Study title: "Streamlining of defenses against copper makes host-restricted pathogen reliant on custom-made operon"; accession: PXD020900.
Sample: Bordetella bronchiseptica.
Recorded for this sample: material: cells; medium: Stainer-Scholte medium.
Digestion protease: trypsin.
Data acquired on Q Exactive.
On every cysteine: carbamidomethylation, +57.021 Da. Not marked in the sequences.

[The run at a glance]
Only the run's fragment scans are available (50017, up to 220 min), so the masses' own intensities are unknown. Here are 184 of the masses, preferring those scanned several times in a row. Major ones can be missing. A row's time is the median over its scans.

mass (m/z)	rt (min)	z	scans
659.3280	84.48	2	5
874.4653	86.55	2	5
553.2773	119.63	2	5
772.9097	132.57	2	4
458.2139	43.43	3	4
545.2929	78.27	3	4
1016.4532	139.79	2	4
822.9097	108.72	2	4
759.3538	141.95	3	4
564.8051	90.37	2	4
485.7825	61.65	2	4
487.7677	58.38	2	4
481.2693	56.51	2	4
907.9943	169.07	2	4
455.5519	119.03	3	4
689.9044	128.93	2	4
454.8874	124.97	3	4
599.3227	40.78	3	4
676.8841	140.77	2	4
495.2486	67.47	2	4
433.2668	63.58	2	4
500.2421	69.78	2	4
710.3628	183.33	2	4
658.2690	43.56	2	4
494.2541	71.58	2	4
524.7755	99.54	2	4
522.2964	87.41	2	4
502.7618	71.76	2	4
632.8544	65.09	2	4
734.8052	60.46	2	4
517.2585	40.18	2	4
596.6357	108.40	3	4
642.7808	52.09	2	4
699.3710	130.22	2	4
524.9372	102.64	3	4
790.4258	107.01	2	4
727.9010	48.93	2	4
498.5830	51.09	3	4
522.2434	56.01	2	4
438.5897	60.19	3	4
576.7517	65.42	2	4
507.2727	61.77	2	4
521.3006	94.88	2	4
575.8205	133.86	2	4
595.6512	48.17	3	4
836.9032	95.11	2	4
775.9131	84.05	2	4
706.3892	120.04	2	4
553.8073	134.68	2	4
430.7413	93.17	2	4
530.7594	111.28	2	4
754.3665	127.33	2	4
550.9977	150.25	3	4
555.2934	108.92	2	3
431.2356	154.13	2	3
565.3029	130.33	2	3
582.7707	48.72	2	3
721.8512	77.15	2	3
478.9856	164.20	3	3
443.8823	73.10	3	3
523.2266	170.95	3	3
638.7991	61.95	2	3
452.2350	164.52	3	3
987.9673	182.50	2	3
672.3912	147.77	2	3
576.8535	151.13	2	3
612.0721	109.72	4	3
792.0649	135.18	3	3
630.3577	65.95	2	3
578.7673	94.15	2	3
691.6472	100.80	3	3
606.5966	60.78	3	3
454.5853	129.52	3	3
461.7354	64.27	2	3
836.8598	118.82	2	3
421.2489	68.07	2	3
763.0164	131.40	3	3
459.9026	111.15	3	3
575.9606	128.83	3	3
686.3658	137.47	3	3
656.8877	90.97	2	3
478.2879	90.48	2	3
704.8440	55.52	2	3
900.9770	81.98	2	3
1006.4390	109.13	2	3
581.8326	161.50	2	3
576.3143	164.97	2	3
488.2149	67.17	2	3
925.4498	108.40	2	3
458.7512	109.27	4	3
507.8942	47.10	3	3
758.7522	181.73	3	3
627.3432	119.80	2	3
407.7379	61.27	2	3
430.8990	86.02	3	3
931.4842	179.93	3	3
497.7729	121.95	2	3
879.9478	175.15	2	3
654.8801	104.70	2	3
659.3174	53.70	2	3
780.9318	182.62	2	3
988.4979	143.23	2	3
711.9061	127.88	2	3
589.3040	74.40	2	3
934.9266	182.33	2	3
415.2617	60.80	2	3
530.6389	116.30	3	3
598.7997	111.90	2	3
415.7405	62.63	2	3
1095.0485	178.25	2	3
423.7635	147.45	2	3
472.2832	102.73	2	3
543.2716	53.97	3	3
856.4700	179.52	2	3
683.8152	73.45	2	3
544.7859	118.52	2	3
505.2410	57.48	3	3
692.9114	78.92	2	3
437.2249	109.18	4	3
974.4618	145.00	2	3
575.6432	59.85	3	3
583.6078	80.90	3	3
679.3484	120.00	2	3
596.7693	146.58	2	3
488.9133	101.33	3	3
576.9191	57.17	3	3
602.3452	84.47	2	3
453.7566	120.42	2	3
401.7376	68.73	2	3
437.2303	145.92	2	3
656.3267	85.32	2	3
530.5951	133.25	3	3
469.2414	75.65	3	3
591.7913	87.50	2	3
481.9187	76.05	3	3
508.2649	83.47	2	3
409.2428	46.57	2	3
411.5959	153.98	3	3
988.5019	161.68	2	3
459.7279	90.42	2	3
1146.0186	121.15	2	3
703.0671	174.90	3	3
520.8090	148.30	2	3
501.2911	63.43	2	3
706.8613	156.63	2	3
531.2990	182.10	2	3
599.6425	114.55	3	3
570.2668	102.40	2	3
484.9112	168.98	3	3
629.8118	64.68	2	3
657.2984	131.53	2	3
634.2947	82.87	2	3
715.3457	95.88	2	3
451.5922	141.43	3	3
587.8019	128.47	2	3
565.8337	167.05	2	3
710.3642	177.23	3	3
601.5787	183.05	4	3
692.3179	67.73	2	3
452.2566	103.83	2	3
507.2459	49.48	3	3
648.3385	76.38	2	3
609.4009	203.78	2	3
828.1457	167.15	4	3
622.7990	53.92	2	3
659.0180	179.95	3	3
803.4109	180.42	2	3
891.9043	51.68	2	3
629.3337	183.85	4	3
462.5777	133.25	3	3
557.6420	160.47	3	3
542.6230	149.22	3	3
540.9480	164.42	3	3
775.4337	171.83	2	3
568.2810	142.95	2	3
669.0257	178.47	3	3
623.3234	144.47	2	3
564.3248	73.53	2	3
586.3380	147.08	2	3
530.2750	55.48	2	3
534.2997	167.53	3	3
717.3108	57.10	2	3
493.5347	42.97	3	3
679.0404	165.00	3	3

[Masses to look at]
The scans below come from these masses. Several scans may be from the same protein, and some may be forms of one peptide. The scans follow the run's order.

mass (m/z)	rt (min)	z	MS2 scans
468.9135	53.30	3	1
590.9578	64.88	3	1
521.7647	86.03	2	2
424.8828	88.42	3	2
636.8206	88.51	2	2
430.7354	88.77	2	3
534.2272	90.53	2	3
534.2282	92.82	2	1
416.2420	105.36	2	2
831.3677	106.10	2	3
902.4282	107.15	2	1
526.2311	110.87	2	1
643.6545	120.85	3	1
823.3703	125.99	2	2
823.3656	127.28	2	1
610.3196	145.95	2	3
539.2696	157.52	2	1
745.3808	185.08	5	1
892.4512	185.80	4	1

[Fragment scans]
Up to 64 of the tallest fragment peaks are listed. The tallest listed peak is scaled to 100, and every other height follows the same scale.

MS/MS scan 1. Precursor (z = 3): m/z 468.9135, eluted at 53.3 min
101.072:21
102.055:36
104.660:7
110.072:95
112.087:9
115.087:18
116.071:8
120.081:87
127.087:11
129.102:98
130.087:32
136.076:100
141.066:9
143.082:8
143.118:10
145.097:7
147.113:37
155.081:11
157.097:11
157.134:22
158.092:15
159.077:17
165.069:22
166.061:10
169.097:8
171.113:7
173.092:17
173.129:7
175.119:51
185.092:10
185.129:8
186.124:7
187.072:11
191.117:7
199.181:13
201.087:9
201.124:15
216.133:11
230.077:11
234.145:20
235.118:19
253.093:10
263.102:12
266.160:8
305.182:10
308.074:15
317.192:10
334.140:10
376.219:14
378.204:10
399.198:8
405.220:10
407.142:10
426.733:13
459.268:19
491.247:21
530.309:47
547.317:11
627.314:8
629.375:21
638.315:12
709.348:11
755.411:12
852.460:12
Candidate peptides:
  PHKVYAAFDAASK	99%
Protein: Pyruvate dehydrogenase E1 component (aceE, A0ABR4RFW5)
Marked peaks:
- imm. H, 110.07
- imm. F, 120.08
- y1-18, 129.10
- y1-17, 130.09
- imm. Y, 136.08
- y1, 147.11
- y2-18, 216.13
- y2, 234.15
- b2, 235.12
- y3, 305.18
- int(AFD), 334.14
- y4, 376.22
- y5, 491.25
- y6, 638.32
- y7, 709.35

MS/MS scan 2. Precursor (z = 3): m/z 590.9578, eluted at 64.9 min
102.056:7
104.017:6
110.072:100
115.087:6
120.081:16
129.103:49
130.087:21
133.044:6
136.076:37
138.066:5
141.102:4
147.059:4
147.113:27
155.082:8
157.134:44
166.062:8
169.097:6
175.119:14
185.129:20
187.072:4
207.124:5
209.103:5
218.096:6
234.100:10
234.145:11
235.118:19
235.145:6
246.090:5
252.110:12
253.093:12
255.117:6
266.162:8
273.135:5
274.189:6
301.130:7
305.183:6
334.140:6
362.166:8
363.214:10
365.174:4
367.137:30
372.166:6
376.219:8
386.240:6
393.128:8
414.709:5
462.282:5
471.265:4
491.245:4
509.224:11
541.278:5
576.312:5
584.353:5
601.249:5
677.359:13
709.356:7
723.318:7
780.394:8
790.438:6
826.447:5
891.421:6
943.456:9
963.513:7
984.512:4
Compared with scan 1, the neutral mass is about 366.13 Da heavier. Recurring here: scan 1's y1, y2, y3, y4, y5 and y7. Moved by the same mass: scan 1's b2 to 601.25 (b6 here).
Candidate peptides:
  GGHDPHKVYAAFDAASK	99%
Protein: Pyruvate dehydrogenase E1 component (aceE, A0ABR4RFW5)
Marked peaks:
- imm. H, 110.07
- imm. F, 120.08
- y1-18, 129.10
- y1-17, 130.09
- imm. Y, 136.08
- y1, 147.11
- int(DA), 187.07
- int(PH-28), 207.12
- b3-18, 234.10
- y2, 234.15
- int(PH), 235.12
- b3, 252.11
- int(HD), 253.09
- int(HK), 266.16
- b6^2+, 301.13
- y3, 305.18
- int(AFD), 334.14
- int(PHK), 363.21
- b7^2+, 365.17
- b4, 367.14
- y4, 376.22
- b8^2+, 414.71
- int(PHKV), 462.28
- y5, 491.25
- b6, 601.25
- y7, 709.36
- y8, 780.39
- y9, 943.46

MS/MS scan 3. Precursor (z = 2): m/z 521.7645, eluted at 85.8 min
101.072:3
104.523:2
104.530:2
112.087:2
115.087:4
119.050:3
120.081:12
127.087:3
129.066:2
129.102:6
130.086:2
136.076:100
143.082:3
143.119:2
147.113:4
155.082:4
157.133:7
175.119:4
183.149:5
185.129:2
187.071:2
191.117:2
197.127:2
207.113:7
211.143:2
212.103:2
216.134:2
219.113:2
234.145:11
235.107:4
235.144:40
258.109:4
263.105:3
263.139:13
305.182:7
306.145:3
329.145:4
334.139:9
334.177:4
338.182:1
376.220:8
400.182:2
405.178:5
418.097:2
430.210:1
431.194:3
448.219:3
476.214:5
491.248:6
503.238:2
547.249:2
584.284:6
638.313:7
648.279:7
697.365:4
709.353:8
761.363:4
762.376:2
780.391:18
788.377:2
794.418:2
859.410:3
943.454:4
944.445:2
Relative to scan 1, this peptide measures about 362.20 Da lighter. Recurring here: scan 1's y1, y2, y3, y4, y5, y6 and y7.
Candidate peptides:
  VYAAFDAASK	99%
Protein: Pyruvate dehydrogenase E1 component (aceE, A0ABR4RFW5)
Marked peaks:
- int(AA-28), 115.09
- imm. F, 120.08
- y1-18, 129.10
- y1-17, 130.09
- imm. Y, 136.08
- int(AA), 143.08
- y1, 147.11
- int(DA), 187.07
- int(AF-28), 191.12
- int(YA-28), 207.11
- y2-18, 216.13
- int(AF), 219.11
- y2, 234.15
- int(YA), 235.11
- a2, 235.14
- int(DAA), 258.11
- int(FD), 263.11
- b2, 263.14
- y3, 305.18
- int(YAA), 306.15
- int(AFD), 334.14
- b3, 334.18
- y4, 376.22
- int(AAFD), 405.18
- y5, 491.25
- y6, 638.31
- y7, 709.35
- y8-18, 762.38
- y8, 780.39
- y9, 943.45

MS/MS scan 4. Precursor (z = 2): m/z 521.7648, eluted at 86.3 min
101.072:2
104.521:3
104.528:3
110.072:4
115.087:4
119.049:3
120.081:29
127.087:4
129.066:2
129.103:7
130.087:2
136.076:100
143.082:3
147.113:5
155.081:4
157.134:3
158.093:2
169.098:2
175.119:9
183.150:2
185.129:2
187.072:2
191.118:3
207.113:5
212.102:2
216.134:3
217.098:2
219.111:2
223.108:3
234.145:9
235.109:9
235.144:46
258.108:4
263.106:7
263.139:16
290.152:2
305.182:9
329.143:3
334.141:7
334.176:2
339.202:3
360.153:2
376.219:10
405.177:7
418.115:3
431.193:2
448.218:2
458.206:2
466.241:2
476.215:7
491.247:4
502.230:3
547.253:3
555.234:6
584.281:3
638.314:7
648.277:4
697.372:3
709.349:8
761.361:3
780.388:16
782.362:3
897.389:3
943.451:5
The same precursor as scan 3. The peaks in common include that scan's y2, y3, y4, y5, y6, y7, y8 and y9.
Candidate peptides:
  VYAAFDAASK	99%
Protein: Pyruvate dehydrogenase E1 component (aceE, A0ABR4RFW5)
Marked peaks:
- int(AA-28), 115.09
- imm. F, 120.08
- y1-18, 129.10
- y1-17, 130.09
- imm. Y, 136.08
- int(AA), 143.08
- y1, 147.11
- int(DA), 187.07
- int(AF-28), 191.12
- int(YA-28), 207.11
- y2-18, 216.13
- int(AF), 219.11
- y2, 234.15
- int(YA), 235.11
- a2, 235.14
- int(DAA), 258.11
- b2, 263.14
- int(AAF), 290.15
- y3, 305.18
- int(AFD), 334.14
- b3, 334.18
- y4, 376.22
- int(AAFD), 405.18
- y5, 491.25
- y6, 638.31
- y7, 709.35
- y8, 780.39
- y9, 943.45

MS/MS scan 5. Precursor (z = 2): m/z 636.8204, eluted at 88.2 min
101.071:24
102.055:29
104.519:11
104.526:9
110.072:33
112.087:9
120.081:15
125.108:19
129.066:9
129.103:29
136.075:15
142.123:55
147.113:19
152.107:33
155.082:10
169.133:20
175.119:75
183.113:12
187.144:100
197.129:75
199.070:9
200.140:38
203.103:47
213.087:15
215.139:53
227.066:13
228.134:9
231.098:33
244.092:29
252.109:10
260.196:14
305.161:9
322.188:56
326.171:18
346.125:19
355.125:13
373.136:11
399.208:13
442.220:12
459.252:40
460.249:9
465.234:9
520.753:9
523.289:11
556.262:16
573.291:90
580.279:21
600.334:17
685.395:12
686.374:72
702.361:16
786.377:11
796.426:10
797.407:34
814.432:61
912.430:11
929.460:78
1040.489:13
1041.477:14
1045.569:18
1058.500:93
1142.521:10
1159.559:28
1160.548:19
Candidate peptides:
  LTEDQLNHFR	99%
Protein: Pyruvate dehydrogenase E1 component (aceE, A0ABR4RFW5)
Marked peaks:
- imm. Q, 101.07
- imm. E, 102.06
- imm. H, 110.07
- imm. R-17, 112.09
- imm. F, 120.08
- y1, 175.12
- a2, 187.14
- b2-18, 197.13
- int(LN-28), 200.14
- int(TE-28), 203.10
- int(TE-18), 213.09
- b2, 215.14
- int(LN), 228.13
- int(TE), 231.10
- int(DQ), 244.09
- int(NH), 252.11
- y2-17, 305.16
- y2, 322.19
- b3-18, 326.17
- int(TED), 346.13
- int(EDQ-18), 355.13
- int(EDQ), 373.14
- y6-17^2+, 399.21
- y3-17, 442.22
- y3, 459.25
- y7^2+, 465.23
- y8-18^2+, 520.75
- y4-17, 556.26
- y4, 573.29
- y9^2+, 580.28
- y5, 686.37
- y6-17, 797.41
- y6, 814.43
- y7-17, 912.43
- y7, 929.46
- y8-18, 1040.49
- y8-17, 1041.48
- y8, 1058.50
- y9-17, 1142.52
- y9, 1159.56

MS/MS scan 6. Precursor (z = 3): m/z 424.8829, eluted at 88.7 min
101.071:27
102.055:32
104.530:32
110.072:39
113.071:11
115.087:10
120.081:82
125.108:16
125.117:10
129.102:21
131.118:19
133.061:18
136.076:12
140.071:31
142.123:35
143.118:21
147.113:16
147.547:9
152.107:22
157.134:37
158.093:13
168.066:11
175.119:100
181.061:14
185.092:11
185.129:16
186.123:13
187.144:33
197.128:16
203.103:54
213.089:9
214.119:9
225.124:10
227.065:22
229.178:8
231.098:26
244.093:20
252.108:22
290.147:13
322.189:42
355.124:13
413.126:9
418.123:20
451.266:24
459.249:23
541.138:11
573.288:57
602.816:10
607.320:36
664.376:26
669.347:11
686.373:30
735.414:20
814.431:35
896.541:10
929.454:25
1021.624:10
Same neutral mass as scan 5, in a different charge state and at about the same time. The peaks in common include scan 5's y1, y2, y3, y4, y5, y6 and y7.
Candidate peptides:
  LTEDQLNHFR	99%
Protein: Pyruvate dehydrogenase E1 component (aceE, A0ABR4RFW5)
Marked peaks:
- imm. Q, 101.07
- imm. E, 102.06
- imm. H, 110.07
- imm. F, 120.08
- y1-17, 158.09
- y1, 175.12
- a2, 187.14
- b2-18, 197.13
- y2, 322.19
- y3, 459.25
- y4, 573.29
- y5-17, 669.35
- y5, 686.37
- y6, 814.43
- y7, 929.45

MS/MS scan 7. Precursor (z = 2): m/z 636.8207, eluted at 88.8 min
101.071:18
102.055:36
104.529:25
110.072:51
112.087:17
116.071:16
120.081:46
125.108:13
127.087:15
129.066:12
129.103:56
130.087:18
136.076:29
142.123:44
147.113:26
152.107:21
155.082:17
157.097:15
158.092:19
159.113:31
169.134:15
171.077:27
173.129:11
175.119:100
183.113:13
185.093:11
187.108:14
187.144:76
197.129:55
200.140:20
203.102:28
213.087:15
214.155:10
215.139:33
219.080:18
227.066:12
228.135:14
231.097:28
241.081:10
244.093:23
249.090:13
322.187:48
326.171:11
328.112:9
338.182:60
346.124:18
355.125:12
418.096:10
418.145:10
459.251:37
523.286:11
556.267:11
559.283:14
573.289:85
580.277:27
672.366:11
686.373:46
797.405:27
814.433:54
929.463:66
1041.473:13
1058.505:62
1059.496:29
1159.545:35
Same neutral mass as scan 6, in a different charge state and at about the same time. Recurring here: that scan's y1, y2, y3, y4, y5, y6 and y7.
Candidate peptides:
  LTEDQLNHFR	99%
Protein: Pyruvate dehydrogenase E1 component (aceE, A0ABR4RFW5)
Marked peaks:
- imm. Q, 101.07
- imm. E, 102.06
- imm. H, 110.07
- imm. R-17, 112.09
- imm. F, 120.08
- y1-17, 158.09
- y1, 175.12
- a2, 187.14
- b2-18, 197.13
- int(LN-28), 200.14
- int(TE-28), 203.10
- int(TE-18), 213.09
- b2, 215.14
- int(LN), 228.14
- int(TE), 231.10
- int(DQ), 244.09
- y2, 322.19
- b3-18, 326.17
- int(TED-18), 328.11
- int(TED), 346.12
- y3, 459.25
- y4-17, 556.27
- y4, 573.29
- y9^2+, 580.28
- y5, 686.37
- y6-17, 797.41
- y6, 814.43
- y7, 929.46
- y8-17, 1041.47
- y8, 1058.51
- y9, 1159.55

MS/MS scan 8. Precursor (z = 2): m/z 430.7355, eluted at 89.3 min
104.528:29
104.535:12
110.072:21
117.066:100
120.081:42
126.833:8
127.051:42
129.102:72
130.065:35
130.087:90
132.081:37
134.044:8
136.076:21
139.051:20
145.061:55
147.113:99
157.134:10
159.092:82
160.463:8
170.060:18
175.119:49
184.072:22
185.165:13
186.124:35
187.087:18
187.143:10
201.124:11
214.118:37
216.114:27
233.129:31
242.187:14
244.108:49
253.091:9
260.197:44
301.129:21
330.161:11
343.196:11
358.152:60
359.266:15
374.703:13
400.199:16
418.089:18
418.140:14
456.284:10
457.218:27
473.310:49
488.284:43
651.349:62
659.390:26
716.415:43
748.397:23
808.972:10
Candidate peptides:
  GSGWNVIK	99%
Protein: Pyruvate dehydrogenase E1 component (aceE, A0ABR4RFW5)
Marked peaks:
- a2, 117.07
- b2-18, 127.05
- y1-18, 129.10
- y1-17, 130.09
- b2, 145.06
- y1, 147.11
- imm. W, 159.09
- b3-18, 184.07
- int(NV-28), 186.12
- int(NV), 214.12
- int(GW-28), 216.11
- y2-18, 242.19
- int(GW), 244.11
- y2, 260.20
- int(WN), 301.13
- int(GWN), 358.15
- y3, 359.27
- int(WNV), 400.20
- y4-17, 456.28
- int(GWNV), 457.22
- y4, 473.31
- y5, 659.39
- y6, 716.42

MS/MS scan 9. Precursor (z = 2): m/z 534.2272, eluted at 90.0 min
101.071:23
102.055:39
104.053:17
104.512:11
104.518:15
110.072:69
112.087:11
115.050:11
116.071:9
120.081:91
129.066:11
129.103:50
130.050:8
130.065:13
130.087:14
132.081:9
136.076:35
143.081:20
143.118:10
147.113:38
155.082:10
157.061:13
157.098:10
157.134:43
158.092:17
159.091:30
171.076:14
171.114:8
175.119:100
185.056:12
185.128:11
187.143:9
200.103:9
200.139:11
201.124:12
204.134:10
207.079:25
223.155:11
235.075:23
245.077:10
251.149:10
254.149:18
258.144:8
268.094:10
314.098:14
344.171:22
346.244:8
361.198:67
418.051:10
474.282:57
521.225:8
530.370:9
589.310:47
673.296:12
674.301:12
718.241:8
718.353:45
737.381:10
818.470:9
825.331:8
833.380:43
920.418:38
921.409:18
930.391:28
Candidate peptides:
  M[Oxidation]SDEDIWR	99%
Protein: Pyruvate dehydrogenase E1 component (aceE, A0ABR4RFW5)
Marked peaks:
- imm. E, 102.06
- imm. M, 104.05
- imm. R-17, 112.09
- y1-17, 158.09
- imm. W, 159.09
- b2-64, 171.08
- y1, 175.12
- a2, 207.08
- b2, 235.08
- y2-17, 344.17
- y2, 361.20
- y3, 474.28
- y4, 589.31
- y5, 718.35
- y6, 833.38
- y7, 920.42

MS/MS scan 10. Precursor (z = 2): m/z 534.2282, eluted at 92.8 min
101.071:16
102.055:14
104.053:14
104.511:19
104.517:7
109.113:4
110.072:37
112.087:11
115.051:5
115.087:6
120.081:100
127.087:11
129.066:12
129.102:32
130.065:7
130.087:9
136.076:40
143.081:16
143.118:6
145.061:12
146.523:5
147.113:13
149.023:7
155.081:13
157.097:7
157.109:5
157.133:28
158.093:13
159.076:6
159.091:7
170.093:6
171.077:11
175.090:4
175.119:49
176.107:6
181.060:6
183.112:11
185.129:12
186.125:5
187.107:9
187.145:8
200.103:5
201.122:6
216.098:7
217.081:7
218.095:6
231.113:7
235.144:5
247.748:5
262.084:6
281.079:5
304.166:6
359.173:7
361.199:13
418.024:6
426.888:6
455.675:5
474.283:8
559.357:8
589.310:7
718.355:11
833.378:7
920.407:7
Same precursor as scan 9, but 3 min later. Recurring here: scan 9's y1, y2, y3, y4, y5, y6 and y7.
Candidate peptides:
  M[Oxidation]SDEDIWR	99%
Protein: Pyruvate dehydrogenase E1 component (aceE, A0ABR4RFW5)
Marked peaks:
- imm. E, 102.06
- imm. M, 104.05
- imm. R-17, 112.09
- y1-18, 157.11
- y1-17, 158.09
- imm. W, 159.09
- b2-64, 171.08
- y1, 175.12
- y2, 361.20
- y3, 474.28
- y4, 589.31
- y5, 718.36
- y6, 833.38
- y7, 920.41

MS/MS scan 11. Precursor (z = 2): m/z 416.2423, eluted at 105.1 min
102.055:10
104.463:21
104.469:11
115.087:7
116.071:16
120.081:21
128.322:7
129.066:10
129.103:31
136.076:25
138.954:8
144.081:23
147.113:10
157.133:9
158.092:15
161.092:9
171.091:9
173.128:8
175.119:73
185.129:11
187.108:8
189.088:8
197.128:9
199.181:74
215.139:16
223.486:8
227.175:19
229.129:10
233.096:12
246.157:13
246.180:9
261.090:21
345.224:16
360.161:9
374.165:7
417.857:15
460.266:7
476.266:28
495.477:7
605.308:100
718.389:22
Candidate peptides:
  LLEMVAR	99%
Protein: Pyruvate dehydrogenase E1 component (aceE, A0ABR4RFW5)
Marked peaks:
- imm. E, 102.06
- y1-17, 158.09
- y1, 175.12
- a2, 199.18
- b2, 227.18
- y2-17, 229.13
- int(EM-28), 233.10
- y2, 246.16
- int(EM), 261.09
- y3, 345.22
- int(EMV), 360.16
- y4, 476.27
- y5, 605.31
- y6, 718.39

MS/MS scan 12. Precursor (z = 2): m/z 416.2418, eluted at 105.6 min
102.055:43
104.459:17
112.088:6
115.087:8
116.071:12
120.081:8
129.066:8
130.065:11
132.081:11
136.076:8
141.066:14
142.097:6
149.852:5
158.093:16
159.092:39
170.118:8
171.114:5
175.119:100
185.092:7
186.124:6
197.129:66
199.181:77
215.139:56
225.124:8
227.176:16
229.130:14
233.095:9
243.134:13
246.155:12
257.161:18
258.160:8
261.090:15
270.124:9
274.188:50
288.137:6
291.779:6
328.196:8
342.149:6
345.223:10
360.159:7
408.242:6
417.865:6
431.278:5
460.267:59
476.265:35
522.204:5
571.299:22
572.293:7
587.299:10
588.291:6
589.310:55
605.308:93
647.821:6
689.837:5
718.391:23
Same precursor as scan 11. Shared peaks include that scan's b2, y1, y2, y3, y4, y5 and y6.
Candidate peptides:
  LLEMVAR	99%
Protein: Pyruvate dehydrogenase E1 component (aceE, A0ABR4RFW5)
Marked peaks:
- imm. E, 102.06
- imm. R-17, 112.09
- y1-17, 158.09
- y1, 175.12
- a2, 199.18
- b2, 227.18
- y2-17, 229.13
- y2, 246.16
- y3-17, 328.20
- int(EMV-18), 342.15
- y3, 345.22
- int(EMV), 360.16
- y4, 476.27
- y5-18, 587.30
- y5, 605.31
- y6, 718.39

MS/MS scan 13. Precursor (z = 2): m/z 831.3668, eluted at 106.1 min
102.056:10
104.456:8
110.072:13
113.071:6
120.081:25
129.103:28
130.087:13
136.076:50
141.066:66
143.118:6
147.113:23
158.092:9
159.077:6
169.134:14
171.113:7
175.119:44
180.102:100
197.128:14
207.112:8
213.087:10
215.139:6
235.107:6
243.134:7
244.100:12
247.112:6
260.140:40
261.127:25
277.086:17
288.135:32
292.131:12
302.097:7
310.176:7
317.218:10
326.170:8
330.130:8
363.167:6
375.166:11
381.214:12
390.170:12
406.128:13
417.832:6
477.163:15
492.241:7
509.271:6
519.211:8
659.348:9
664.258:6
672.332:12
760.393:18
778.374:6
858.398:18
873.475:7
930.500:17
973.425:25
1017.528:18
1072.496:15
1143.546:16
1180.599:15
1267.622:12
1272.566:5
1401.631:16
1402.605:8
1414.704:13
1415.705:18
Candidate peptides:
  IM[Oxidation]EEAVDGEYQAYK	90%
Protein: Pyruvate dehydrogenase E1 component (aceE, A0ABR4RFW5)
Marked peaks:
- imm. E, 102.06
- y1-18, 129.10
- y1-17, 130.09
- imm. Y, 136.08
- y1, 147.11
- b2-64, 197.13
- b2, 261.13
- int(DGE), 302.10
- y2, 310.18
- b3-64, 326.17
- int(EEA), 330.13
- int(YQA), 363.17
- y3, 381.21
- b3, 390.17
- int(M[Oxidation]EE), 406.13
- int(M[Oxidation]EEA), 477.16
- y4-17, 492.24
- y4, 509.27
- b4, 519.21
- y5, 672.33
- y7, 858.40
- y8, 973.43
- y9, 1072.50
- y11, 1272.57
- y12, 1401.63

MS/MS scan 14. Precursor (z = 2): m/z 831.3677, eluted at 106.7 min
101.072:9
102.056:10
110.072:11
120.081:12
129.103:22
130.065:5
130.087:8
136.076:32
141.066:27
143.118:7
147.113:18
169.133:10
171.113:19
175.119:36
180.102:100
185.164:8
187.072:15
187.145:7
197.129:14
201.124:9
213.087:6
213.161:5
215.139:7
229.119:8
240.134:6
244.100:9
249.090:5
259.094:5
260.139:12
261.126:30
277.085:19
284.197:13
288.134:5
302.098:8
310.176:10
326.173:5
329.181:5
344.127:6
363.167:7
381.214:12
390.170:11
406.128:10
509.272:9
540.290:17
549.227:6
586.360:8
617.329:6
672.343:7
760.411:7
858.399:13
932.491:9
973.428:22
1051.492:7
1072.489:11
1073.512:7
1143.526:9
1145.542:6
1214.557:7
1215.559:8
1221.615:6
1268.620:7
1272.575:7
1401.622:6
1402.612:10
The same precursor as scan 13. The peaks in common include scan 13's y3, y4, y5, y7, y8, y9, y11 and y12.
Candidate peptides:
  IM[Oxidation]EEAVDGEYQAYK	99%
Protein: Pyruvate dehydrogenase E1 component (aceE, A0ABR4RFW5)
Marked peaks:
- imm. Q, 101.07
- imm. E, 102.06
- y1-18, 129.10
- y1-17, 130.09
- imm. Y, 136.08
- y1, 147.11
- b2-64, 197.13
- b2, 261.13
- int(DGE), 302.10
- y2, 310.18
- b3-64, 326.17
- int(YQA), 363.17
- y3, 381.21
- b3, 390.17
- int(M[Oxidation]EE), 406.13
- y4, 509.27
- y5, 672.34
- y7, 858.40
- y8, 973.43
- y9, 1072.49
- y10, 1143.53
- y11, 1272.58
- y12, 1401.62

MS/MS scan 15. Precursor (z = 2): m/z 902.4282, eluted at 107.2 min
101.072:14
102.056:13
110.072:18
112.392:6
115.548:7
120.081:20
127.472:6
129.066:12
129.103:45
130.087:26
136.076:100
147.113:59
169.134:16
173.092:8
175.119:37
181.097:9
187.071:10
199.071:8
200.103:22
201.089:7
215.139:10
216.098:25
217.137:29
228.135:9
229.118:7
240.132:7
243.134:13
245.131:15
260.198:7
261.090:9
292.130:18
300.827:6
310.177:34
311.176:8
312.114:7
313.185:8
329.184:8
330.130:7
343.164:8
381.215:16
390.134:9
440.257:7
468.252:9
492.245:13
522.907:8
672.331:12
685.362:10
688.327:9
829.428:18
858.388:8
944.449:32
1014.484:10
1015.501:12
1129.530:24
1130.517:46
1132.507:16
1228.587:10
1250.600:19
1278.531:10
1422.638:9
Candidate peptides:
  RIMEEAVDGEYQAYK via the M+2 peak	90%
Protein: Pyruvate dehydrogenase E1 component (aceE, A0ABR4RFW5)
Marked peaks:
- imm. Q, 101.07
- imm. E, 102.06
- y1-18, 129.10
- y1-17, 130.09
- imm. Y, 136.08
- y1, 147.11
- y2, 310.18
- int(EEA), 330.13
- int(AVDG), 343.16
- y3, 381.22
- int(MEE), 390.13
- y4-17, 492.25
- y5, 672.33
- b7, 829.43
- y7, 858.39
- b8, 944.45
- b10, 1130.52

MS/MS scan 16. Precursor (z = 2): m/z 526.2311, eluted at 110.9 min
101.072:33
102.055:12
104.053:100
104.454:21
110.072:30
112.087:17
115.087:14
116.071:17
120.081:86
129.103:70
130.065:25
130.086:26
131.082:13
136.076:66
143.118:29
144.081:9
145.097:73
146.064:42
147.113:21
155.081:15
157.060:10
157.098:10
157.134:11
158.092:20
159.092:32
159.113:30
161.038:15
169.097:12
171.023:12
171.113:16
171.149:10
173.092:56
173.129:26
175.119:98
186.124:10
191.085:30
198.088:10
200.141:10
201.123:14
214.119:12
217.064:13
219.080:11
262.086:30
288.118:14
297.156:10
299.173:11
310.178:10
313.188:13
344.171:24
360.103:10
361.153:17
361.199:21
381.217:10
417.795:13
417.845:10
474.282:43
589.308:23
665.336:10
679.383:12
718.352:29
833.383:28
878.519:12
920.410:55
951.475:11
Compared with scan 9, the neutral mass is about 15.99 Da lighter. The peaks in common include scan 9's y1, y2, y3, y4, y5, y6 and y7. Shifted by that mass: scan 9's b2 to 219.08.
Candidate peptides:
  MSDEDIWR	99%
Protein: Pyruvate dehydrogenase E1 component (aceE, A0ABR4RFW5)
Marked peaks:
- imm. E, 102.06
- imm. M, 104.05
- imm. R-17, 112.09
- y1-17, 158.09
- imm. W, 159.09
- y1, 175.12
- a2, 191.09
- b2, 219.08
- y2-17, 344.17
- int(DED), 360.10
- y2, 361.20
- y3, 474.28
- y4, 589.31
- y5, 718.35
- y6, 833.38
- y7, 920.41

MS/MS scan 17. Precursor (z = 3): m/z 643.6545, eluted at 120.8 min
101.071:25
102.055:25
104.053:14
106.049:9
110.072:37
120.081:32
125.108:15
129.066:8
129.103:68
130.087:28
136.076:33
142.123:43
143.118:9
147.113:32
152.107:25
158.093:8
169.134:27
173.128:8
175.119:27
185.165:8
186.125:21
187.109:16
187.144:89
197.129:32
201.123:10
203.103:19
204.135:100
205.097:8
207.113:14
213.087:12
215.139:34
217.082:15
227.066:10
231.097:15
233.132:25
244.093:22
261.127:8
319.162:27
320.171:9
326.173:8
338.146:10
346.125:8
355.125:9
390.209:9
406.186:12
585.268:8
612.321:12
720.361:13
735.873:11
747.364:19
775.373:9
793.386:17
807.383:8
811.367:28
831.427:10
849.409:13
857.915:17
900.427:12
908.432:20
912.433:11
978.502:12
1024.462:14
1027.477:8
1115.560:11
Compared with scan 6, this peptide measures about 656.31 Da heavier. Moved by the same mass: that scan's y1 to 831.43 (y7 here), y2 to 978.50 (y8 here), y3 to 1115.56 (y9 here).
Candidate peptides:
  LTEDQLNHFRQEVDGK	99%
Protein: Pyruvate dehydrogenase E1 component (aceE, A0ABR4RFW5)
Marked peaks:
- imm. Q, 101.07
- imm. E, 102.06
- imm. H, 110.07
- imm. F, 120.08
- y1-18, 129.10
- y1-17, 130.09
- y1, 147.11
- y2-18, 186.13
- y2-17, 187.11
- a2, 187.14
- b2-18, 197.13
- int(TE-28), 203.10
- y2, 204.14
- int(TE-18), 213.09
- b2, 215.14
- int(TE), 231.10
- int(DQ), 244.09
- y3, 319.16
- b3-18, 326.17
- int(TED), 346.13
- y12^2+, 735.87
- b12-18^2+, 747.36
- y13^2+, 793.39
- y7, 831.43
- y14^2+, 857.92
- y15^2+, 908.43
- y8, 978.50
- y9, 1115.56

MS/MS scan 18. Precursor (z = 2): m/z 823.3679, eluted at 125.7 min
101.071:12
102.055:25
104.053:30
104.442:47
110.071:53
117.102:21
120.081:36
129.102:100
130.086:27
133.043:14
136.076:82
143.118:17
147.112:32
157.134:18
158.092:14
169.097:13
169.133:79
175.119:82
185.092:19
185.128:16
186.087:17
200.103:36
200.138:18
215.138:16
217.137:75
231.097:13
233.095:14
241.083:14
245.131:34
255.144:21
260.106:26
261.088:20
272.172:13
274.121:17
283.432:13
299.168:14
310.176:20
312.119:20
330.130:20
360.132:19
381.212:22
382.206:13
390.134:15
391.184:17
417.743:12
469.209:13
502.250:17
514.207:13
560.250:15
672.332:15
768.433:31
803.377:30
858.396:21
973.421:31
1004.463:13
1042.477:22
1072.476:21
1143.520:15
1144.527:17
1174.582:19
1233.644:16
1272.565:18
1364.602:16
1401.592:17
Against scan 13, this peptide measures about 16.00 Da lighter. The peaks in common include that scan's y1, y2, y3, y5, y7, y8, y9 and y11. Moved by the same mass: that scan's b2 to 245.13.
Candidate peptides:
  IMEEAVDGEYQAYK	90%
Protein: Pyruvate dehydrogenase E1 component (aceE, A0ABR4RFW5)
Marked peaks:
- imm. Q, 101.07
- imm. E, 102.06
- imm. M, 104.05
- y1-18, 129.10
- y1-17, 130.09
- imm. Y, 136.08
- y1, 147.11
- a2, 217.14
- b2, 245.13
- y2, 310.18
- int(EEA-18), 312.12
- int(EEA), 330.13
- y3, 381.21
- int(MEE), 390.13
- y5, 672.33
- y7, 858.40
- y8, 973.42
- y9, 1072.48
- y10, 1143.52
- y10 M+1, 1144.53
- y11, 1272.57
- y12, 1401.59

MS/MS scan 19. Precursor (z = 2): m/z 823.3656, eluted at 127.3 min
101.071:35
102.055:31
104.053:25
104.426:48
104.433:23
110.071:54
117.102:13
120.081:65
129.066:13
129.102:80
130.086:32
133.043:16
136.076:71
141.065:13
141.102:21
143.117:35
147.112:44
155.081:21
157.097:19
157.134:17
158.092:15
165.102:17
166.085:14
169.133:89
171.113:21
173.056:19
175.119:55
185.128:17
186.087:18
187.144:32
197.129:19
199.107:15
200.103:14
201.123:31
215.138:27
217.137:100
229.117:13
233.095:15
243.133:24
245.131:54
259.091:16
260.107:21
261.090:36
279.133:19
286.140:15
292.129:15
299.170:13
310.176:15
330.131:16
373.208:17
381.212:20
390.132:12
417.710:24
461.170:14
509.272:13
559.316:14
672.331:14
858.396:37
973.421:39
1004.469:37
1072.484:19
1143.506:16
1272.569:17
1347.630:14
Same precursor as scan 18, but 2 min later. Shared peaks include that scan's y1, y2, y3, y5, y7, y8, y9 and y11.
Candidate peptides:
  IMEEAVDGEYQAYK	90%
Protein: Pyruvate dehydrogenase E1 component (aceE, A0ABR4RFW5)
Marked peaks:
- imm. Q, 101.07
- imm. E, 102.06
- imm. M, 104.05
- y1-18, 129.10
- y1-17, 130.09
- imm. Y, 136.08
- y1, 147.11
- a2, 217.14
- b2, 245.13
- int(AVD), 286.14
- y2, 310.18
- int(EEA), 330.13
- y3, 381.21
- int(MEE), 390.13
- int(MEEA), 461.17
- y4, 509.27
- y5, 672.33
- y7, 858.40
- y8, 973.42
- y9, 1072.48
- y11, 1272.57

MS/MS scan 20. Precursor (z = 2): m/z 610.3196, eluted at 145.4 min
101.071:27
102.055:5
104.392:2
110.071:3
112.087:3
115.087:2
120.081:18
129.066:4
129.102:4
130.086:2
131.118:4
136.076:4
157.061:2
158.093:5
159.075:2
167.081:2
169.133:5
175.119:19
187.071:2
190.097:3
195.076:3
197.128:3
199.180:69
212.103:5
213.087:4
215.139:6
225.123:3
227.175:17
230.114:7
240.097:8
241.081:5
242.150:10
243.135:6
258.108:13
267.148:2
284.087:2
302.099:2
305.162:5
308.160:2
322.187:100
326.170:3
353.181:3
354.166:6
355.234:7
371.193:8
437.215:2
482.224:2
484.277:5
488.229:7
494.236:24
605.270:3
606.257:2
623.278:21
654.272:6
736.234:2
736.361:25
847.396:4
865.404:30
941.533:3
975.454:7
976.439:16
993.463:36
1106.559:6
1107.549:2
Candidate peptides:
  IIQELEGDFR	99%
Protein: Pyruvate dehydrogenase E1 component (aceE, A0ABR4RFW5)
Marked peaks:
- imm. Q, 101.07
- imm. E, 102.06
- imm. R-17, 112.09
- imm. F, 120.08
- y1-17, 158.09
- int(EG-28), 159.08
- y1, 175.12
- int(EG), 187.07
- a2, 199.18
- int(EL-28), 215.14
- int(EL-18), 225.12
- b2, 227.18
- int(QE-28), 230.11
- int(QE-18), 240.10
- int(IQ), 242.15
- int(EL), 243.14
- int(QE), 258.11
- int(EGD-18), 284.09
- int(EGD), 302.10
- y2-17, 305.16
- y2, 322.19
- int(IQE-18), 353.18
- b3, 355.23
- int(IQE), 371.19
- y3, 437.22
- b4, 484.28
- y8-18^2+, 488.23
- y4, 494.24
- y5-18, 605.27
- y5-17, 606.26
- y5, 623.28
- y6, 736.36
- y7-18, 847.40
- y7, 865.40
- y8-18, 975.45
- y8-17, 976.44
- y8, 993.46

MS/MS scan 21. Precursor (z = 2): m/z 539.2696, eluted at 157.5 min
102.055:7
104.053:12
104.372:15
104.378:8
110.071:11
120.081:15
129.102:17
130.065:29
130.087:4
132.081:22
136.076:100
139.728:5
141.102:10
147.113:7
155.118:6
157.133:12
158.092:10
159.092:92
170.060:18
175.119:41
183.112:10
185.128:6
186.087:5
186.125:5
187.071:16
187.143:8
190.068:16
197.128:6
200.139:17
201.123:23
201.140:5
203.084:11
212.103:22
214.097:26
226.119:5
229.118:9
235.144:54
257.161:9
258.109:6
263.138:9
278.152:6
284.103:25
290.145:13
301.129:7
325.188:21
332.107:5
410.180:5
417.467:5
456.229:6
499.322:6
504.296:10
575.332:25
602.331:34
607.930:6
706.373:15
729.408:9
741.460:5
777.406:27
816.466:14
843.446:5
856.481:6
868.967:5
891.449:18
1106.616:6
Candidate peptides:
  WNAMAMVVR	99%
Protein: Pyruvate dehydrogenase E1 component (aceE, A0ABR4RFW5)
Marked peaks:
- imm. M, 104.05
- y1-17, 158.09
- imm. W, 159.09
- y1, 175.12
- y2-17, 257.16
- b2-17, 284.10
- b2, 301.13
- y4, 504.30
- y5, 575.33
- y6, 706.37
- y7, 777.41
- y8, 891.45

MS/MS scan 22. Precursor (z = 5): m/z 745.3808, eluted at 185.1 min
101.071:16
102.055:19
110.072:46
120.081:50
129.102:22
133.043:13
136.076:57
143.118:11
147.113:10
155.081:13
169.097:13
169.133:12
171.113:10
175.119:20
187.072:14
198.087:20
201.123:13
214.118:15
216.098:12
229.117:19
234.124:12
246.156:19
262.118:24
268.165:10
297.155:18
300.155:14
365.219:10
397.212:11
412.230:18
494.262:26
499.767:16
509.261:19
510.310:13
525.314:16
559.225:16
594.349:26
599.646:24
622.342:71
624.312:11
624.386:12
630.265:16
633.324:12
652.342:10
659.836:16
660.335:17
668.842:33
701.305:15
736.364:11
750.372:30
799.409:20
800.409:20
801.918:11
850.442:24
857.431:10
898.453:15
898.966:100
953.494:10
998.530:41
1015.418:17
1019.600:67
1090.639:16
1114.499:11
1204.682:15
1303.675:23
Candidate peptides:
  RSGAHIPFSPNTAYVNTIPPGLEPAHPGNLELEAR	90%
Protein: Pyruvate dehydrogenase E1 component (aceE, A0ABR4RFW5)
Marked peaks:
- imm. E, 102.06
- imm. H, 110.07
- imm. F, 120.08
- imm. Y, 136.08
- int(GL-28), 143.12
- int(PG), 155.08
- int(PA), 169.10
- int(GL), 171.11
- y1, 175.12
- int(NT-18), 198.09
- int(VN), 214.12
- int(NT), 216.10
- y2, 246.16
- int(PGL), 268.17
- int(GLE), 300.16
- int(IPPG), 365.22
- int(PPGLE), 494.26
- y9^2+, 499.77
- b5, 509.26
- a6, 594.35
- y17^3+, 599.65
- b6, 622.34
- b12-18^2+, 624.31
- b12^2+, 633.32
- y12^2+, 652.34
- b13-18^2+, 659.84
- b13-18^2+ M+1, 660.34
- b13^2+, 668.84
- b14^2+, 750.37
- y15^2+, 801.92
- y16^2+, 850.44
- b17-18^2+, 898.45
- y17^2+, 898.97
- b9, 953.49
- y9, 998.53
- y12, 1303.68

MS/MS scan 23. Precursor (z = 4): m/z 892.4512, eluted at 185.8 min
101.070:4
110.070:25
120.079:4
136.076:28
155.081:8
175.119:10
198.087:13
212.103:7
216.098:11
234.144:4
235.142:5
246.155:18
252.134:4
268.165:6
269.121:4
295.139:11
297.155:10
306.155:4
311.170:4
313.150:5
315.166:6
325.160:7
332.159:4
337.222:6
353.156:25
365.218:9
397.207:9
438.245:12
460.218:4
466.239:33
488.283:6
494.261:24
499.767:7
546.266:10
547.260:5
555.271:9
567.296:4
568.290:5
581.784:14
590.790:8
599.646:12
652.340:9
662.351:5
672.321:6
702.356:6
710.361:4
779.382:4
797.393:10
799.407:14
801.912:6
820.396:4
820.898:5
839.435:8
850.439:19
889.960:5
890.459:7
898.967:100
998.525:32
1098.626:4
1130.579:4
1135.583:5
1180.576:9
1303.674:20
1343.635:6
Compared with scan 22, the neutral mass is about 156.09 Da lighter. Shared peaks include that scan's y9, y9^2+, y12, y12^2+, y15^2+, y16^2+, y17^2+ and y17^3+. Moved by the same mass, divided by the ion's charge: that scan's b6 to 466.24 (b5 here), b9 to 797.39 (b8 here), b12^2+ to 555.27 (b11^2+ here), b13^2+ to 590.79 (b12^2+ here), b14^2+ to 672.32 (b13^2+ here).
Candidate peptides:
  SGAHIPFSPNTAYVNTIPPGLEPAHPGNLELEAR	90%
Protein: Pyruvate dehydrogenase E1 component (aceE, A0ABR4RFW5)
Marked peaks:
- imm. H, 110.07
- imm. F, 120.08
- imm. Y, 136.08
- int(PG), 155.08
- y1, 175.12
- b3-18, 198.09
- int(PN), 212.10
- b3, 216.10
- y2, 246.16
- int(PPG), 252.13
- int(PGL), 268.17
- int(PGN), 269.12
- int(PNT-18), 295.14
- int(VNT-18), 297.16
- int(PAH), 306.16
- int(PNT), 313.15
- int(VNT), 315.17
- a4, 325.16
- int(PFS), 332.16
- b4, 353.16
- int(IPPG), 365.22
- int(PGLE), 397.21
- a5, 438.25
- b5, 466.24
- y4, 488.28
- int(PPGLE), 494.26
- y9^2+, 499.77
- b11-18^2+, 546.27
- b11^2+, 555.27
- y16^3+, 567.30
- y10^2+, 568.29
- b12-18^2+, 581.78
- b12^2+, 590.79
- y17^3+, 599.65
- y12^2+, 652.34
- b13^2+, 672.32
- b7, 710.36
- b8-18, 779.38
- b8, 797.39
- y15^2+, 801.91
- b16-18^2+, 820.40
- b16-18^2+ M+1, 820.90
- y16^2+, 850.44
- y17-18^2+, 889.96
- y17-17^2+, 890.46
- y17^2+, 898.97
- y9, 998.53
- y10, 1135.58
- b12, 1180.58
- y12, 1303.67
- b13, 1343.64

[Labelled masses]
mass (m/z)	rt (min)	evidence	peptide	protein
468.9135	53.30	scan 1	PHKVYAAFDAASK	aceE
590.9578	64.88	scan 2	GGHDPHKVYAAFDAASK	aceE
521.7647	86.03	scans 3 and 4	VYAAFDAASK	aceE
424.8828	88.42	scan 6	LTEDQLNHFR	aceE
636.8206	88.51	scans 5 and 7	LTEDQLNHFR	aceE
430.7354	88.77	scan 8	GSGWNVIK	aceE
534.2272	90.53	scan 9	M[Oxidation]SDEDIWR	aceE
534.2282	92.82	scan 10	M[Oxidation]SDEDIWR	aceE
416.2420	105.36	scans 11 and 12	LLEMVAR	aceE
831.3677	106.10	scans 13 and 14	IM[Oxidation]EEAVDGEYQAYK	aceE
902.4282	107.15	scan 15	RIMEEAVDGEYQAYK via the M+2 peak	aceE
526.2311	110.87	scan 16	MSDEDIWR	aceE
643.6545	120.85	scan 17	LTEDQLNHFRQEVDGK	aceE
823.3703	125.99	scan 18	IMEEAVDGEYQAYK	aceE
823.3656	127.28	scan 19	IMEEAVDGEYQAYK	aceE
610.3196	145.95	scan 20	IIQELEGDFR	aceE
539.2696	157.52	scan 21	WNAMAMVVR	aceE
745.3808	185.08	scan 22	RSGAHIPFSPNTAYVNTIPPGLEPAHPGNLELEAR	aceE
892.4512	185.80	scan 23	SGAHIPFSPNTAYVNTIPPGLEPAHPGNLELEAR	aceE

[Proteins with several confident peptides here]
- Scans 1, 2, 3, 4, 5, 6, 7, 8, 9, 10, 11, 12, 13, 14, 15, 16, 17, 18, 19, 20, 21, 22 and 23: 14 peptides of Pyruvate dehydrogenase E1 component (aceE, A0ABR4RFW5). These scans cover residues 53-87, 94-102, 168-183, 285-302, 323-337, 355-369 and 373-389 of its 901 residues.